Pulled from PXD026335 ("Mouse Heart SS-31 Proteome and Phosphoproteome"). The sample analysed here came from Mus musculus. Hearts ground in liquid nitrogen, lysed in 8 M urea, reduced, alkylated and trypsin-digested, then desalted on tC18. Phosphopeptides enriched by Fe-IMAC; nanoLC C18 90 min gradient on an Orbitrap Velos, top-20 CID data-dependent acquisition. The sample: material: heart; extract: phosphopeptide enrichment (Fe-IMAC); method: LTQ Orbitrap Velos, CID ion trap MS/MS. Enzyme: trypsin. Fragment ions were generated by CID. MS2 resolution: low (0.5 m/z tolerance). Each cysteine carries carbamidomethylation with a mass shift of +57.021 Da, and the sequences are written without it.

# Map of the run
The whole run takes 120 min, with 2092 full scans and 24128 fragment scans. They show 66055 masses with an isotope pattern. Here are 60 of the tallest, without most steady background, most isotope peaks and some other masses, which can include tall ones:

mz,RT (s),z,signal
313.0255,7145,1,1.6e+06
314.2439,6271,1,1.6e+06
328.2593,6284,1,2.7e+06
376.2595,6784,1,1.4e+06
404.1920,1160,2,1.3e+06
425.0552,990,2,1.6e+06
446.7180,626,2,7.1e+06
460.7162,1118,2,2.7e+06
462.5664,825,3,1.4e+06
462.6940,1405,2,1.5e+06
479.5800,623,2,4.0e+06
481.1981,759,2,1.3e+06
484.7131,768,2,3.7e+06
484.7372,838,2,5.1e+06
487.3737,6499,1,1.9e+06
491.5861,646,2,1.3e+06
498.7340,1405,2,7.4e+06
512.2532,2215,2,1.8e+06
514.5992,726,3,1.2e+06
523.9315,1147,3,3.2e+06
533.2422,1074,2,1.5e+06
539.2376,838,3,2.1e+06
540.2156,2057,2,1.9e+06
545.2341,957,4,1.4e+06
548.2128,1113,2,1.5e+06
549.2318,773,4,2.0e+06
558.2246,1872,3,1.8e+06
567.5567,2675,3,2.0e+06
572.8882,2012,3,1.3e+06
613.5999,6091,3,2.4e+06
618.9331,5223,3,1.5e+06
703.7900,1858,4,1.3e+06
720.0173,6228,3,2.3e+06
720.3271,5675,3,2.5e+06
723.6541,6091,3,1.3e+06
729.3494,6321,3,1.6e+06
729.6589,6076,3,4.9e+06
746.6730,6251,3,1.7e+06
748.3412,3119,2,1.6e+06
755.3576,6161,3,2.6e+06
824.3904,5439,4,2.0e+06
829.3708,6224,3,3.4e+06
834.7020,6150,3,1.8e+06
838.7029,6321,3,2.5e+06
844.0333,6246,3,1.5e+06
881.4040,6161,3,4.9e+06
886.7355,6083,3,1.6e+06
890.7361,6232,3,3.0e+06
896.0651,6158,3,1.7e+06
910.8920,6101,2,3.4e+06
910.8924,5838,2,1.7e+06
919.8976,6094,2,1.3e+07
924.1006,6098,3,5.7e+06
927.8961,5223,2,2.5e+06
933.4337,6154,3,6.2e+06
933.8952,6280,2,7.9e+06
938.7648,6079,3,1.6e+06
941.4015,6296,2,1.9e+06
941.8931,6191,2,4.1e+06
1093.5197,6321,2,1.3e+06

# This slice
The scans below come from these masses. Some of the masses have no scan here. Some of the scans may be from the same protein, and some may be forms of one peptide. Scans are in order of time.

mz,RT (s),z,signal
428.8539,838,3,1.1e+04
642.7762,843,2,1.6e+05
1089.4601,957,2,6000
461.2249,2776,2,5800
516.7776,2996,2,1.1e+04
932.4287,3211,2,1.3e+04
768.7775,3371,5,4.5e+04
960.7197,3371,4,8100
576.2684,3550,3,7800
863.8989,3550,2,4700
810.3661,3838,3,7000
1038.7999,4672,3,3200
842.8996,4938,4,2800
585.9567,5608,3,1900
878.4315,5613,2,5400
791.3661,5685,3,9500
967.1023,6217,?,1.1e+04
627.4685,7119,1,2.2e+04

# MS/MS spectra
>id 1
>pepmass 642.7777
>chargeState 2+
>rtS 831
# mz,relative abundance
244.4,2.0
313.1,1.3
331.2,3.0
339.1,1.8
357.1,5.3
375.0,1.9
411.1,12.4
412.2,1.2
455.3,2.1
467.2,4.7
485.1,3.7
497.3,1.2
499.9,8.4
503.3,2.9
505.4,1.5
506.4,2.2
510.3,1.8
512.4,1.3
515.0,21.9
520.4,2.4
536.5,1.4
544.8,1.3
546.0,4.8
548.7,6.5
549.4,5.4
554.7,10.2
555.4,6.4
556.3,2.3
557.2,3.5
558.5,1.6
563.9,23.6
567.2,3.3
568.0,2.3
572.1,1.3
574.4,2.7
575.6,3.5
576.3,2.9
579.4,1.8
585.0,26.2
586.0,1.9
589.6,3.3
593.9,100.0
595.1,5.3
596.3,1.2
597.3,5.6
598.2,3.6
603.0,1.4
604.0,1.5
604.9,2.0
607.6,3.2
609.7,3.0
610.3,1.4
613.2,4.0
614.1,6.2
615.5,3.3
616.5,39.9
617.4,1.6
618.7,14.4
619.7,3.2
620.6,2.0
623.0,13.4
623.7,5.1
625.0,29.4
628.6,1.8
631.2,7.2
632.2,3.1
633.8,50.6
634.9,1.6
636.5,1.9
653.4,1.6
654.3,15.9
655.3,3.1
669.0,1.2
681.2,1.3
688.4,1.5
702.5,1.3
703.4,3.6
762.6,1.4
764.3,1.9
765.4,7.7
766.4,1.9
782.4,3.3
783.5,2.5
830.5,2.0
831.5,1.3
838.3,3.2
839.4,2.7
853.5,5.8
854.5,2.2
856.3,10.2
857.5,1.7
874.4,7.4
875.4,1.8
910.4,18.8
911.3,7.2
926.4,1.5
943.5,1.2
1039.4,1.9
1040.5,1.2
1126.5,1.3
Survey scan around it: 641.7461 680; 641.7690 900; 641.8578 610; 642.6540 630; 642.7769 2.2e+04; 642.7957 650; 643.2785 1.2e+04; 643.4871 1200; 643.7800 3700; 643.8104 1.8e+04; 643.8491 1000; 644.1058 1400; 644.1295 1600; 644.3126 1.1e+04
Matched peaks: y3 +S[+79.9663]PK 411.1 | y5 +SV 597.3 | y6 +G 654.3 | y7 +Q 782.4 | y8 +A 853.5 | y9 +G 910.4 | y11²⁺ +SE 563.9 | b6 503.3 | b7 +Q 631.2 | b10 +GSV 874.4 | y7-NH3 765.4 | y11-H3PO4²⁺ 515.0 | y11-H2O²⁺ 554.7 | b4-H2O 357.1 | b6-H2O 485.1 | b7-H2O 613.2 | b10-H2O 856.3 | b11-H3PO4 943.5 | p-H3PO4²⁺ 593.9 | p-H2O²⁺ 633.8 | b7 M+1 632.2 | y6 M+1 655.3 | y7-NH3 M+1 766.4 | y8 M+1 854.5 | b10-H2O M+1 857.5 | b10 M+1 875.4 | y9 M+1 911.3
Leading candidate: ASSEGAQGSVS[+79.9663]PK
Estimated probability: 99%
From: LIM domain-binding protein 3 (Ldb3, Q9JKS4)

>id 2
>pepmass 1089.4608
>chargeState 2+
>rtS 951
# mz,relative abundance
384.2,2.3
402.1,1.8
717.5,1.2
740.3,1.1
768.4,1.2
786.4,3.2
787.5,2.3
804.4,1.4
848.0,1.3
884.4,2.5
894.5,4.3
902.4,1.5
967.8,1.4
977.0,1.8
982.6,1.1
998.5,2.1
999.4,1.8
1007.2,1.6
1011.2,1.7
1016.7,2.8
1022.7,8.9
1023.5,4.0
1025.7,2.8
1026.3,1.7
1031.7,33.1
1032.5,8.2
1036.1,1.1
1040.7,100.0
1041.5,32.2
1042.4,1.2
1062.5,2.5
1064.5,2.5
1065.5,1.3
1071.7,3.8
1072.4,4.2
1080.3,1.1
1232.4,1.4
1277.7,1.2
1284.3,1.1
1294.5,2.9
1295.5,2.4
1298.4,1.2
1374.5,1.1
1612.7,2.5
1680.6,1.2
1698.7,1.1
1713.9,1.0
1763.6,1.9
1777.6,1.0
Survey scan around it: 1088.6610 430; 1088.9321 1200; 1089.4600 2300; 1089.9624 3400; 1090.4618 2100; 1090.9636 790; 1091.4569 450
Matched peaks: y7 884.4 | b7 894.5 | b11 1294.5 | y3-H2O 384.2 | y7-H3PO4 786.4 | y9-H3PO4 998.5 | b6-NH3 740.3 | b9-H2O 1064.5 | p-H3PO4²⁺ 1040.7 | b11 M+1 1295.5
Leading candidate: VMHTQCHSTPDS[+79.9663]AEDVRK
Estimated probability: 45%
Other possibilities: VMHTQCHST[+79.9663]PDSAEDVRK, 30%; VMHTQCHS[+79.9663]TPDSAEDVRK, 10%
Positional isomers that this scan does not fully resolve.
From: Alpha-2-HS-glycoprotein (Ahsg, P29699)

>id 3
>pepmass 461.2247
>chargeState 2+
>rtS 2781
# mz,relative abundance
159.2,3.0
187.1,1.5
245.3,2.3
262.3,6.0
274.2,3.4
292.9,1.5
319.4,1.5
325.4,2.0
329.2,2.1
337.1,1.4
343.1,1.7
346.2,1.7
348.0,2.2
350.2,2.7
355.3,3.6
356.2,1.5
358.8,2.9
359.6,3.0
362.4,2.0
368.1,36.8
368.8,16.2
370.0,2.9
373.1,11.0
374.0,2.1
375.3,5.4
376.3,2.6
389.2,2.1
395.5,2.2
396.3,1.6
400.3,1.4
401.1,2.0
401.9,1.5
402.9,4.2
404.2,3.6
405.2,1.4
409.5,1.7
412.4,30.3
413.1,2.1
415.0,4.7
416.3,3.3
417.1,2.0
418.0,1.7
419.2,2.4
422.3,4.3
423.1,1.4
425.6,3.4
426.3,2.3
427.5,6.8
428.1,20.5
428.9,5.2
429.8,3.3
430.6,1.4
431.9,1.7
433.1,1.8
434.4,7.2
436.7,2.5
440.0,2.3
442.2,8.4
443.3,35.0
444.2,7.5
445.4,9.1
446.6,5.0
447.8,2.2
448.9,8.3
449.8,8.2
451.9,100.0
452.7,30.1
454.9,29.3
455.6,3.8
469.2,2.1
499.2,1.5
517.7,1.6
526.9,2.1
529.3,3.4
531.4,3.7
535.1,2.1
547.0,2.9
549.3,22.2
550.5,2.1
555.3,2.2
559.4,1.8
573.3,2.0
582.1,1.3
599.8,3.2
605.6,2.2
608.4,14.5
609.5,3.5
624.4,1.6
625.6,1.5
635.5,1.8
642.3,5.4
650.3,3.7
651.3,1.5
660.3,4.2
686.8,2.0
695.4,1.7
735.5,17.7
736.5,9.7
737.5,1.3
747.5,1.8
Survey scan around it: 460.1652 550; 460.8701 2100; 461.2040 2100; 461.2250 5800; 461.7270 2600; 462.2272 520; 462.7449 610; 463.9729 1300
Matched peaks: y2 +SR 262.3 | y3 +L 375.3 | y5 +SS 549.3 | y6 +W 735.5 | y6²⁺ 368.1 | b3 +ADW 373.1 | b6 +SSL 660.3 | y4-NH3 445.4 | y5-H2O 531.4 | b4-H2O 442.2 | b5-H2O 529.3 | b6-H2O 642.3 | p-H2O²⁺ 451.9 | b3 M+1 374.0 | y6 M+1 736.5
Leading candidate: ADWSSLSR
Estimated probability: 98%
From: Cytochrome c oxidase subunit 4 isoform 1, mitochondrial (Cox4i1, P19783)

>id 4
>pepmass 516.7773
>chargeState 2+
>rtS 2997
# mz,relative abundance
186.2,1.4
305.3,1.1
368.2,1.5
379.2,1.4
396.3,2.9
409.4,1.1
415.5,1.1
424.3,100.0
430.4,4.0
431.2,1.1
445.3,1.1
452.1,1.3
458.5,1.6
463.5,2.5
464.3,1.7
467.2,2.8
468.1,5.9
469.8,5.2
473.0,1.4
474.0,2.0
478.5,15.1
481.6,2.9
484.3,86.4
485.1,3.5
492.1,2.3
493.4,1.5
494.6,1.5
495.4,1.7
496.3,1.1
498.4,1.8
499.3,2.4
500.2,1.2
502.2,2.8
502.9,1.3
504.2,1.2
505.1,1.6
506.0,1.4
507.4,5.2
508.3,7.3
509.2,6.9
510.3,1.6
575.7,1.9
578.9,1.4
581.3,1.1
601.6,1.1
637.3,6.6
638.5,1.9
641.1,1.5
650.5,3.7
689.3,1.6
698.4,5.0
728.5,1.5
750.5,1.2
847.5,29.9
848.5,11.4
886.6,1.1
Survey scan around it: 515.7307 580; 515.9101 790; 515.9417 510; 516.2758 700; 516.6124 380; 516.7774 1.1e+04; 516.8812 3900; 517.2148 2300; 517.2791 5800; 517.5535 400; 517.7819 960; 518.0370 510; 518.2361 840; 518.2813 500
Matched peaks: y6 637.3 | y8 +PI 847.5 | y8²⁺ 424.3 | y9²⁺ +N 481.6 | b4 396.3 | y5-NH3 492.1 | b5-NH3 507.4 | y6 M+1 638.5 | y8 M+1 848.5
Leading candidate: ANPIQGFSAK
Estimated probability: 99%
From: Cytochrome c oxidase subunit 4 isoform 1, mitochondrial (Cox4i1, P19783)

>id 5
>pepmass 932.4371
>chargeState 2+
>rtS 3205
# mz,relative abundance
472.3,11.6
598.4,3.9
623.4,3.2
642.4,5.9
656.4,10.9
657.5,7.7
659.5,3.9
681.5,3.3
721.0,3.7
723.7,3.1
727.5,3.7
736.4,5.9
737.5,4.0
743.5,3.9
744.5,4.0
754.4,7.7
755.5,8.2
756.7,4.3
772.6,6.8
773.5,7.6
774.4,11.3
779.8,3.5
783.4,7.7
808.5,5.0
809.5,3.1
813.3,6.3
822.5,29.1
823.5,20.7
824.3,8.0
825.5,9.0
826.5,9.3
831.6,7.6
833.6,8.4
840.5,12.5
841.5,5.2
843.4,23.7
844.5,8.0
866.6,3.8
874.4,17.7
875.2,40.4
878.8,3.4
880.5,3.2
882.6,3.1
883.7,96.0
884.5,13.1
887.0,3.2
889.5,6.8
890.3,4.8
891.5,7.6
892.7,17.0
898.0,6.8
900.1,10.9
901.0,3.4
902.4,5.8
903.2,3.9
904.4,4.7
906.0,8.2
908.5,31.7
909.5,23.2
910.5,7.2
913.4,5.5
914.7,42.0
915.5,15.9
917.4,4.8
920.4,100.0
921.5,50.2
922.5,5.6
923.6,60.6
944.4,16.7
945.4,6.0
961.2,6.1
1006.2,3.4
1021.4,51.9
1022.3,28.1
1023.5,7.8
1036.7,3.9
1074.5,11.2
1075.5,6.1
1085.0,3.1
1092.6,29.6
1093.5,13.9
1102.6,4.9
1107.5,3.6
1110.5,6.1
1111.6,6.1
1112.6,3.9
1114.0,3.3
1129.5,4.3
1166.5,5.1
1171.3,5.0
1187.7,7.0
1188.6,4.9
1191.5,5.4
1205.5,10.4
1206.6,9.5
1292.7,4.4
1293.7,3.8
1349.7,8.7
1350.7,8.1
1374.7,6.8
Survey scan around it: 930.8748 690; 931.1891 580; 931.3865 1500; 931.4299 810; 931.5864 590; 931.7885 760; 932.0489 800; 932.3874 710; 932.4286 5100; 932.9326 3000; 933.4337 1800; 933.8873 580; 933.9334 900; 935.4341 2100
Matched peaks: y4 472.3 | y6 +PS 656.4 | y8 +PS[+79.9663] 920.4 | y9 +T 1021.4 | y10 +A 1092.6 | y11 +L 1205.5 | y12 +S 1292.7 | y13 +G 1349.7 | y16²⁺ +DTN 840.5 | b9 843.4 | b10 +T 944.4 | y8-H3PO4 822.5 | y8-H2O 902.4 | y10-H2O 1074.5 | y11-H3PO4 1107.5 | b7-NH3 642.4 | b8-H2O 754.4 | b8-NH3 755.5 | b9-H2O 825.5 | b9-NH3 826.5 | b12-H3PO4 1110.5 | b12-NH3 1191.5 | b14-H2O 1374.7 | a8 744.5 | p-H3PO4²⁺ 883.7 | p-H2O²⁺ 923.6 | b9 M+1 844.5 | y8-H2O M+1 903.2 | y8 M+1 921.5 | b10 M+1 945.4 | y9 M+1 1022.3 | y10 M+1 1093.5 | y11 M+1 1206.6 | y12 M+1 1293.7 | y13 M+1 1350.7
Leading candidate: ALDTNGSLATPS[+79.9663]PSPEAR
Estimated probability: 65%
Other possibilities: ALDTNGSLATPSPS[+79.9663]PEAR, 25%
Positional isomers that this scan does not fully resolve.
From: LIM domain-binding protein 3 (Ldb3, Q9JKS4)

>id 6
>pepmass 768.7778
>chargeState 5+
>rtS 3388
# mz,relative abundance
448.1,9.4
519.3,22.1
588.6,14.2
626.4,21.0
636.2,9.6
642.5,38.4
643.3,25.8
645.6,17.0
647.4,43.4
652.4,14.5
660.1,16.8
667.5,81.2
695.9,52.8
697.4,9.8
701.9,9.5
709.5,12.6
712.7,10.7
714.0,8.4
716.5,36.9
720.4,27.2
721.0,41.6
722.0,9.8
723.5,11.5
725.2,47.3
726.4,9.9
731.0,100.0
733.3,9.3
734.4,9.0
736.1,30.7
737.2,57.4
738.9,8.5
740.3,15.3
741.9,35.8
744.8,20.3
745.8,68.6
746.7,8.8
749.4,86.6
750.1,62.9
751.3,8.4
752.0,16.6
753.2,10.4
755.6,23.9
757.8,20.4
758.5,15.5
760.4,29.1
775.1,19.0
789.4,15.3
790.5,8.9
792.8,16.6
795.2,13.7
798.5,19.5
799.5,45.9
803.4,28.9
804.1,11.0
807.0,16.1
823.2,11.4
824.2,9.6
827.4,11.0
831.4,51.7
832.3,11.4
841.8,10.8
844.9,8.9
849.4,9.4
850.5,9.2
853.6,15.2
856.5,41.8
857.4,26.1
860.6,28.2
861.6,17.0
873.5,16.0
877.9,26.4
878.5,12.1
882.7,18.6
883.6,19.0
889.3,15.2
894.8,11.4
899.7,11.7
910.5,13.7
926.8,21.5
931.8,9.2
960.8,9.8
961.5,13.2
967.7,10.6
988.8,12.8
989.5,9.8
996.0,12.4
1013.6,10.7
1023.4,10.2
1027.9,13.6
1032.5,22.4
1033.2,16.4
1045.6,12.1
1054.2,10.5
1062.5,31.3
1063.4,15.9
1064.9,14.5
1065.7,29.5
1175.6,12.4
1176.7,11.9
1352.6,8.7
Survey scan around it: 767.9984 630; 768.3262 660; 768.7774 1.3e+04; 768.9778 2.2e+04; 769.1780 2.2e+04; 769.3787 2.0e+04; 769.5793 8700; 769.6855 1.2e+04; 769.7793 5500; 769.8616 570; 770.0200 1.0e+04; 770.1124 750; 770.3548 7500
Matched peaks: y5 519.3 | y6 +Q 647.4 | y8 +GV 803.4 | y9 +G 860.6 | y10 +T 961.5 | y11 +T 1062.5 | y12 +L 1175.6 | y20²⁺ 989.5 | y22³⁺ +EV 736.1 | b6 652.4 | b18²⁺ 967.7 | b19²⁺ +G 996.0 | b8-NH3 789.4 | y4 or b4-H2O 448.1 | b24³⁺ or b25-H3PO4³⁺ 856.5 | b20²⁺ or y11-NH3 1045.6 | p-H3PO4⁵⁺ 749.4 | b8-NH3 M+1 790.5 | y9 M+1 861.6 | y11 M+1 1063.4
Leading candidate: KGS[+79.9663]LADGPEENKEQAEVAGVKPNHVLTTGGVQADASR
Estimated probability: 99%
From: Myosin light chain kinase 3 (Mylk3, Q3UIZ8)

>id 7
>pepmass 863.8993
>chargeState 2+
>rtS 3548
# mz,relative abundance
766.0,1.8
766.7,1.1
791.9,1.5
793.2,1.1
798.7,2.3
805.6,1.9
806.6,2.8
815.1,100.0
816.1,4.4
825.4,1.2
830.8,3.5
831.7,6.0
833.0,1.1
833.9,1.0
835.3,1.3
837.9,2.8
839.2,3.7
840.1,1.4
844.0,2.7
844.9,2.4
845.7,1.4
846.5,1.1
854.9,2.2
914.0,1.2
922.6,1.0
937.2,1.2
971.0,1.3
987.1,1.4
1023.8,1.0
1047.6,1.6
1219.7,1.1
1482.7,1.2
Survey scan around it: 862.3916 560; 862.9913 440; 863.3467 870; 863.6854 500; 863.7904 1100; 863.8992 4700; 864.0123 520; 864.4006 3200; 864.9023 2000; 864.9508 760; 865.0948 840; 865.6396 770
Matched peaks: b14-H3PO4 1482.7 | p-H3PO4²⁺ 815.1 | p-H2O²⁺ 854.9
Leading candidate: RAIS[+79.9663]GDLTAEEELDK
Estimated probability: 90%
From: Voltage-dependent L-type calcium channel subunit alpha-1C (Cacna1c, Q01815)

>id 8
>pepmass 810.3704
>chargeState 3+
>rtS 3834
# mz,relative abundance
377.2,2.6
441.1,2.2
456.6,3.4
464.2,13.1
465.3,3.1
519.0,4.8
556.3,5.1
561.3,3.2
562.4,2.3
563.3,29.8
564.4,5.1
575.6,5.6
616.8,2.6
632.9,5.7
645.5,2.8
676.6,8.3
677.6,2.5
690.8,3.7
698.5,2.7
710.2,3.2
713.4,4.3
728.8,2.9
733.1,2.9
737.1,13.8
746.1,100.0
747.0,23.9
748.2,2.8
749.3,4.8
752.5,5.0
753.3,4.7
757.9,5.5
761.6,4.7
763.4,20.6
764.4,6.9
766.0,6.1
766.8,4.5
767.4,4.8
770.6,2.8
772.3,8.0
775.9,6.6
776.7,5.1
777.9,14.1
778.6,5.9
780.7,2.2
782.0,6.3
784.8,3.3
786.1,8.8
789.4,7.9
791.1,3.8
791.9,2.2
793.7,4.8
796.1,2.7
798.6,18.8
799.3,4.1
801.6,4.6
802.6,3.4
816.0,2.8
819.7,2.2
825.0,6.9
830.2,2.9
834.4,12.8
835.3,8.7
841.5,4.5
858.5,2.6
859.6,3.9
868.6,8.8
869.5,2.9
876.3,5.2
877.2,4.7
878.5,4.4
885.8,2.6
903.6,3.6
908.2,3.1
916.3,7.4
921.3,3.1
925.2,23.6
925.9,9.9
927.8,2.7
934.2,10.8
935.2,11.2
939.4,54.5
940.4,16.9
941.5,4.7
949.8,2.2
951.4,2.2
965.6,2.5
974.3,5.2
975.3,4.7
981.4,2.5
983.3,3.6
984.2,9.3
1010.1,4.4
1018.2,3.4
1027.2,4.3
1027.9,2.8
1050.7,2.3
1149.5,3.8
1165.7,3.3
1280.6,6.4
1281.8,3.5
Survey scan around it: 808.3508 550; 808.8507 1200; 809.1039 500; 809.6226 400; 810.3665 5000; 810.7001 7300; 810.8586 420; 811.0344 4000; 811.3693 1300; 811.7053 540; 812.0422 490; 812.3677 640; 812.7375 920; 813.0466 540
Matched peaks: y3 +SDR 377.2 | y4 +S 464.2 | y5 +V 563.3 | y6 +I 676.6 | y7 +S 763.4 | y8 +A 834.4 | y11 +DDT 1165.7 | y12 +D 1280.6 | y14²⁺ +PI 746.1 | b9 939.4 | b11 +PI 1149.5 | b15²⁺ 798.6 | b18²⁺ +ASI 934.2 | y14-H2O²⁺ 737.1 | b9-H3PO4 841.5 | b17-H2O²⁺ 868.6 | b18-H2O²⁺ 925.2 | p-H3PO4³⁺ 777.9 | y4 M+1 465.3 | y5 M+1 564.4 | y6 M+1 677.6 | y7 M+1 764.4 | y8 M+1 835.3 | b9 M+1 940.4 | y12 M+1 1281.8
Leading candidate: ASSSRSS[+79.9663]PVPIDDDTASIVSSDR
Estimated probability: 70%
Other possibilities: AS[+79.9663]SSRSSPVPIDDDTASIVSSDR, 10%; ASSSRS[+79.9663]SPVPIDDDTASIVSSDR, 5%; ASS[+79.9663]SRSSPVPIDDDTASIVSSDR, 5%
Positional isomers that this scan does not fully resolve.
From: Leucine-rich repeat flightless-interacting protein 2 (Lrrfip2, A0A668KLE1)

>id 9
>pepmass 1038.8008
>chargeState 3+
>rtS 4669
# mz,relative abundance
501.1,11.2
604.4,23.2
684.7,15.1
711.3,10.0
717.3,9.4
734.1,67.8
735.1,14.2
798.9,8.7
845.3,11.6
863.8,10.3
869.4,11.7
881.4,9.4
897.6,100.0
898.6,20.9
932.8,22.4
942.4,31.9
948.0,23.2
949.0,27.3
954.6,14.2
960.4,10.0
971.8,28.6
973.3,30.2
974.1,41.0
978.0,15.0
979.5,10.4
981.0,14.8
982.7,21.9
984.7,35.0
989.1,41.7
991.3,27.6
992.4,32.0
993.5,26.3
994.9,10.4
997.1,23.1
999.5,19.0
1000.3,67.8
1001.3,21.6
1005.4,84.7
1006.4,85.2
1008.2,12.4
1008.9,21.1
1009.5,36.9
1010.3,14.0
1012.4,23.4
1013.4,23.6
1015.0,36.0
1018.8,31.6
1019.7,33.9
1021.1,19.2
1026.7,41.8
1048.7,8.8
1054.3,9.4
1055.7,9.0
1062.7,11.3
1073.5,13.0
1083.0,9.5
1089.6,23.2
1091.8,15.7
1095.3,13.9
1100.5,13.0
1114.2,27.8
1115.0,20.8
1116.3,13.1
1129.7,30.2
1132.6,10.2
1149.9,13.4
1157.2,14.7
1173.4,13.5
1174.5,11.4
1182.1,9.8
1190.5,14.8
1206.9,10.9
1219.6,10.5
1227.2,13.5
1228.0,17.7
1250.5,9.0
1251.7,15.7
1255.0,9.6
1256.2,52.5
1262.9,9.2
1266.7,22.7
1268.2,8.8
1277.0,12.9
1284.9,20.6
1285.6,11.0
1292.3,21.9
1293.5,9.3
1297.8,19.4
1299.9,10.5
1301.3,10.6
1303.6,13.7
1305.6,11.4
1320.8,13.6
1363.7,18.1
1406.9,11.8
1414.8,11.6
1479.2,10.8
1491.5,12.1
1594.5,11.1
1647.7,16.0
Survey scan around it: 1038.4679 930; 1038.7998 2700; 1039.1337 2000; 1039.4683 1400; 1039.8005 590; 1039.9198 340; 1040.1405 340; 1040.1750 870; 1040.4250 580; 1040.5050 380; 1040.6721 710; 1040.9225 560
Matched peaks: y6 717.3 | y9 +TSS 992.4 | y10 +P 1089.6 | y13²⁺ +PLS[+79.9663] 734.1 | y16²⁺ +PTE 897.6 | y17²⁺ +T 948.0 | y20²⁺ +SLS 1091.8 | y23²⁺ +PSS 1227.2 | y26²⁺ +DTG 1363.7 | b9 845.3 | b12 +SSL 1132.6 | b13 +S 1219.6 | b17 1647.7 | y18-H3PO4²⁺ 942.4 | y22-H3PO4²⁺ 1129.7 | b21-H3PO4²⁺ 1012.4 | y5 or b6 604.4 | y18²⁺ or a11 991.3 | p-H3PO4³⁺ 1005.4
Leading candidate: SNSVDTGPSSSLSTPTEPLS[+79.9663]PTSSLGEERN with an M+1 precursor
Estimated probability: 95%
From: Glycogen [starch] synthase, muscle (Gys1, Q9Z1E4)

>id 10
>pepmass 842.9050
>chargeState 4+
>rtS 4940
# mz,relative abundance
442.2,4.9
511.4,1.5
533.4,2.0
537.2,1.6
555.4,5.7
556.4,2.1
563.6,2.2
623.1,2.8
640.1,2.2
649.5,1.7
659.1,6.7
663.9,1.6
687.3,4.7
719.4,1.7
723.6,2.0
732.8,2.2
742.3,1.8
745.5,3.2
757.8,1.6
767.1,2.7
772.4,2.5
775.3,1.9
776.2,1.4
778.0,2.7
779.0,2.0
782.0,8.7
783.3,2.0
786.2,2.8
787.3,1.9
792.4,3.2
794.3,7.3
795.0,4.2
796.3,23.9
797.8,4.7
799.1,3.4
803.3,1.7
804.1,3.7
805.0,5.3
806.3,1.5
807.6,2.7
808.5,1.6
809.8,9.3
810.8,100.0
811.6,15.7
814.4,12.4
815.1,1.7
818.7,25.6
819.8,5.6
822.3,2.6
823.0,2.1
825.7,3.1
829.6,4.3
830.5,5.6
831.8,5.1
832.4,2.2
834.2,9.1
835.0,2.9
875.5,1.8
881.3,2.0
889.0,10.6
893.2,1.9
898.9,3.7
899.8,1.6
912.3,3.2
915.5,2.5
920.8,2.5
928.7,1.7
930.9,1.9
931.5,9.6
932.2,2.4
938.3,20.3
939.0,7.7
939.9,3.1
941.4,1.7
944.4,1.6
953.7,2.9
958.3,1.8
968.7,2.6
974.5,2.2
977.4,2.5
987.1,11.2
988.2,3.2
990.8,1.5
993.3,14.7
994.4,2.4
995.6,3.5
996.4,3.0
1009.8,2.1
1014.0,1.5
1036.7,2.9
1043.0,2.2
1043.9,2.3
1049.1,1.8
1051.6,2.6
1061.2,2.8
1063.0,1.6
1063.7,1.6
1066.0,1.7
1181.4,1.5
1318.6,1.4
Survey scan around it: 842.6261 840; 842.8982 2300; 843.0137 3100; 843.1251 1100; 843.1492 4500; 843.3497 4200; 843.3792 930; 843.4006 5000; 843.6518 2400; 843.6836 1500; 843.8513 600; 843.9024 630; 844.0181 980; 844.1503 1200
Matched peaks: none made
Leading candidate: no confident match

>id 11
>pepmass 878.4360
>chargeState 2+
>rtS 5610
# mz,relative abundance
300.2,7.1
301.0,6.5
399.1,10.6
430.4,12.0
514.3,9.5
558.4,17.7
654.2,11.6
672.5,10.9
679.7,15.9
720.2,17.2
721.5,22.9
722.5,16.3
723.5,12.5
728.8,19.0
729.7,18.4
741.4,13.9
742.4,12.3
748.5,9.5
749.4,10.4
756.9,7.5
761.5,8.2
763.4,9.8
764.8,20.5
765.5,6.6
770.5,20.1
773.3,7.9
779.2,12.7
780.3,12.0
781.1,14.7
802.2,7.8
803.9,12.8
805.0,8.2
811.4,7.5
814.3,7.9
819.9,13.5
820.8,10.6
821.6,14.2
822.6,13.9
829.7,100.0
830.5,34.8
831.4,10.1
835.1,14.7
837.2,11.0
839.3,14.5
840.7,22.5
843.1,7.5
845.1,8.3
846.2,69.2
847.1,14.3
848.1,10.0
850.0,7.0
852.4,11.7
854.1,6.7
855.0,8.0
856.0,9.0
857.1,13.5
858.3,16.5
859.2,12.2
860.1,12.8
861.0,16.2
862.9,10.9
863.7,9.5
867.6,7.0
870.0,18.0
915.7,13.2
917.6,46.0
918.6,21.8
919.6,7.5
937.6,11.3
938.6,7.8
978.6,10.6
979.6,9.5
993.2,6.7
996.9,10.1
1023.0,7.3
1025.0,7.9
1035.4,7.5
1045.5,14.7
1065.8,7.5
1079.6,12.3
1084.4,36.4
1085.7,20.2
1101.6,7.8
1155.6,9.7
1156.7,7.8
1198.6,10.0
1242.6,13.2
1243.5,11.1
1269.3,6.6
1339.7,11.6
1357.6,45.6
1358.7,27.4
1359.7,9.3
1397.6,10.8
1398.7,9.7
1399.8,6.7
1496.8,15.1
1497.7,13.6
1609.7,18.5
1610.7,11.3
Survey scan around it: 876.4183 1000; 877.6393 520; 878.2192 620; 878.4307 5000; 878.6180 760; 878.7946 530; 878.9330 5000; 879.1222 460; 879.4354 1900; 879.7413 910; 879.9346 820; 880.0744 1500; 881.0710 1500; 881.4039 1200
Matched peaks: y4 430.4 | y5 +Q 558.4 | y6 +Y 721.5 | y8 +PV 917.6 | y9 +S[+79.9663] 1084.4 | y10 +A 1155.6 | y11 +S 1242.6 | y12 +D 1357.6 | b3 +DLA 300.2 | b5 +VD 514.3 | b7 +SA 672.5 | b8 +S[+79.9663] 839.3 | b10 +PV 1035.4 | b11 +Y 1198.6 | b13 +QA 1397.6 | b14 +V 1496.8 | b15 +I 1609.7 | y12-H2O 1339.7 | b8-H3PO4 741.4 | b10-H3PO4 937.6 | a8 811.4 | p-H3PO4²⁺ 829.7 | y8 M+1 918.6 | b10-H3PO4 M+1 938.6 | y10 M+1 1156.7 | y11 M+1 1243.5 | y12 M+1 1358.7 | b14 M+1 1497.7 | b15 M+1 1610.7
Leading candidate: DLAVDSAS[+79.9663]PVYQAVIK
Estimated probability: 98%
From: LIM domain-binding protein 3 (Ldb3, Q9JKS4)

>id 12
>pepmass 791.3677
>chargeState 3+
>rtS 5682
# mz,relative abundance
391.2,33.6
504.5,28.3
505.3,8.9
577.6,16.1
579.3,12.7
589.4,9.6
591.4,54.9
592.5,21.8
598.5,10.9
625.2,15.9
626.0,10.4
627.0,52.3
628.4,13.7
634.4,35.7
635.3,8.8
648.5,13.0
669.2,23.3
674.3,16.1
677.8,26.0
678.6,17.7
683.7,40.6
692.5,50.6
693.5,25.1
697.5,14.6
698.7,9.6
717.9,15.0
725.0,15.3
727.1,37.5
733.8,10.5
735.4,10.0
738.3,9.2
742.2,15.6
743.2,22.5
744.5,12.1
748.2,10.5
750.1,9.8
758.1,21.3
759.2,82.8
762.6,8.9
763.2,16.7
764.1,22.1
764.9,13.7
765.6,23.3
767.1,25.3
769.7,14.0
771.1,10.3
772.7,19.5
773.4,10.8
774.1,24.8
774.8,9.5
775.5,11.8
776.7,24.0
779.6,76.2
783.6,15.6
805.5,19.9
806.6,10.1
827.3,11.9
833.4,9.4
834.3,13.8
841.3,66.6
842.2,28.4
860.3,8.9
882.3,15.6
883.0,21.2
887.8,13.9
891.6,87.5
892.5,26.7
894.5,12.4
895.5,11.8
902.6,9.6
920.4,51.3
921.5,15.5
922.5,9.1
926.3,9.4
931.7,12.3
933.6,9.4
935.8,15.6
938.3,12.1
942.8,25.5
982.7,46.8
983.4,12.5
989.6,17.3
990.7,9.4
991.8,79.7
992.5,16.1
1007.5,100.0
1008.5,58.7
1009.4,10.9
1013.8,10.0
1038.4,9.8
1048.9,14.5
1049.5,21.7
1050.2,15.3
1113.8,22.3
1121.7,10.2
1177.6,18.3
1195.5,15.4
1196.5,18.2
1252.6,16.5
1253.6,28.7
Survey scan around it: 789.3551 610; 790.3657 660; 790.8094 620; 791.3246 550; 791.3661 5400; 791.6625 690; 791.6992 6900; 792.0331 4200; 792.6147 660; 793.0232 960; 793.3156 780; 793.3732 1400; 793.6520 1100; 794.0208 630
Matched peaks: y3 +DEK 391.2 | y5 +SL 591.4 | y6 +T 692.5 | y7 +L 805.5 | y8 +D 920.4 | y9 +S 1007.5 | y11 +GI 1177.6 | b5 579.3 | b11 1195.5 | b11²⁺ 598.5 | b12 +G 1252.6 | b12²⁺ 627.0 | b13²⁺ +I 683.7 | b14²⁺ +S 727.1 | b16²⁺ +DL 841.3 | b17²⁺ +T 891.6 | b19²⁺ +SL 991.8 | b21²⁺ +DE 1113.8 | b13-H3PO4²⁺ 634.4 | b15-H3PO4²⁺ 735.4 | b19-H2O²⁺ 982.7 | y4 or y9²⁺ 504.5 | y11²⁺ or b11-H2O²⁺ 589.4 | y6-H2O or b13-H2O²⁺ 674.3 | y5 M+1 592.5 | y6 M+1 693.5 | y7 M+1 806.6 | y8 M+1 921.5 | y9 M+1 1008.5
Leading candidate: RGS[+79.9663]VVSEVDDAGISDLTSLDEK
Estimated probability: 70%
Other possibilities: RGSVVS[+79.9663]EVDDAGISDLTSLDEK, 25%
Positional isomers that this scan does not fully resolve.
From: Leucine-rich repeat flightless-interacting protein 2 (Lrrfip2, A0A668KLE1)

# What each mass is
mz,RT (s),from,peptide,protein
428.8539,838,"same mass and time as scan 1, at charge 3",ASSEGAQGSVS[+79.9663]PK,Ldb3
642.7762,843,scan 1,ASSEGAQGSVS[+79.9663]PK,Ldb3
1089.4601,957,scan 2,VMHTQCHSTPDS[+79.9663]AEDVRK (site uncertain),Ahsg
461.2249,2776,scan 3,ADWSSLSR,Cox4i1
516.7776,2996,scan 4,ANPIQGFSAK,Cox4i1
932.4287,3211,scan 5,ALDTNGSLATPS[+79.9663]PSPEAR (site uncertain),Ldb3
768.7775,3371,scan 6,KGS[+79.9663]LADGPEENKEQAEVAGVKPNHVLTTGGVQADASR,Mylk3
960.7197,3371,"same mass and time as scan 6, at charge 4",KGS[+79.9663]LADGPEENKEQAEVAGVKPNHVLTTGGVQADASR,Mylk3
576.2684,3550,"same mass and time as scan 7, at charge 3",RAIS[+79.9663]GDLTAEEELDK,Cacna1c
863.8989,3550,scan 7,RAIS[+79.9663]GDLTAEEELDK,Cacna1c
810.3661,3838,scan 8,ASSSRSS[+79.9663]PVPIDDDTASIVSSDR (site uncertain),Lrrfip2
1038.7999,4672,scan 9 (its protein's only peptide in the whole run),SNSVDTGPSSSLSTPTEPLS[+79.9663]PTSSLGEERN with an M+1 precursor,Gys1 (rests on one peptide)
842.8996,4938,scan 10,unknown,-
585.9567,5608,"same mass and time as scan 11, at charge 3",DLAVDSAS[+79.9663]PVYQAVIK,Ldb3
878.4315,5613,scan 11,DLAVDSAS[+79.9663]PVYQAVIK,Ldb3
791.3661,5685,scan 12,RGS[+79.9663]VVSEVDDAGISDLTSLDEK (site uncertain),Lrrfip2
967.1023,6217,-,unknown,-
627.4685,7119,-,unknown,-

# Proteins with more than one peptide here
- Scans 1, 5 and 11: 3 peptides of LIM domain-binding protein 3 (Ldb3, Q9JKS4). These scans cover residues 110-127, 169-181 and 233-248 of its 723 residues.
- Scans 3 and 4: 2 peptides of Cytochrome c oxidase subunit 4 isoform 1, mitochondrial (Cox4i1, P19783). These scans cover residues 68-75 and 150-159 of its 169 residues.
- Scans 8 and 12: 2 peptides of Leucine-rich repeat flightless-interacting protein 2 (Lrrfip2, A0A668KLE1). These scans cover residues 231-253 and 275-296 of its 722 residues.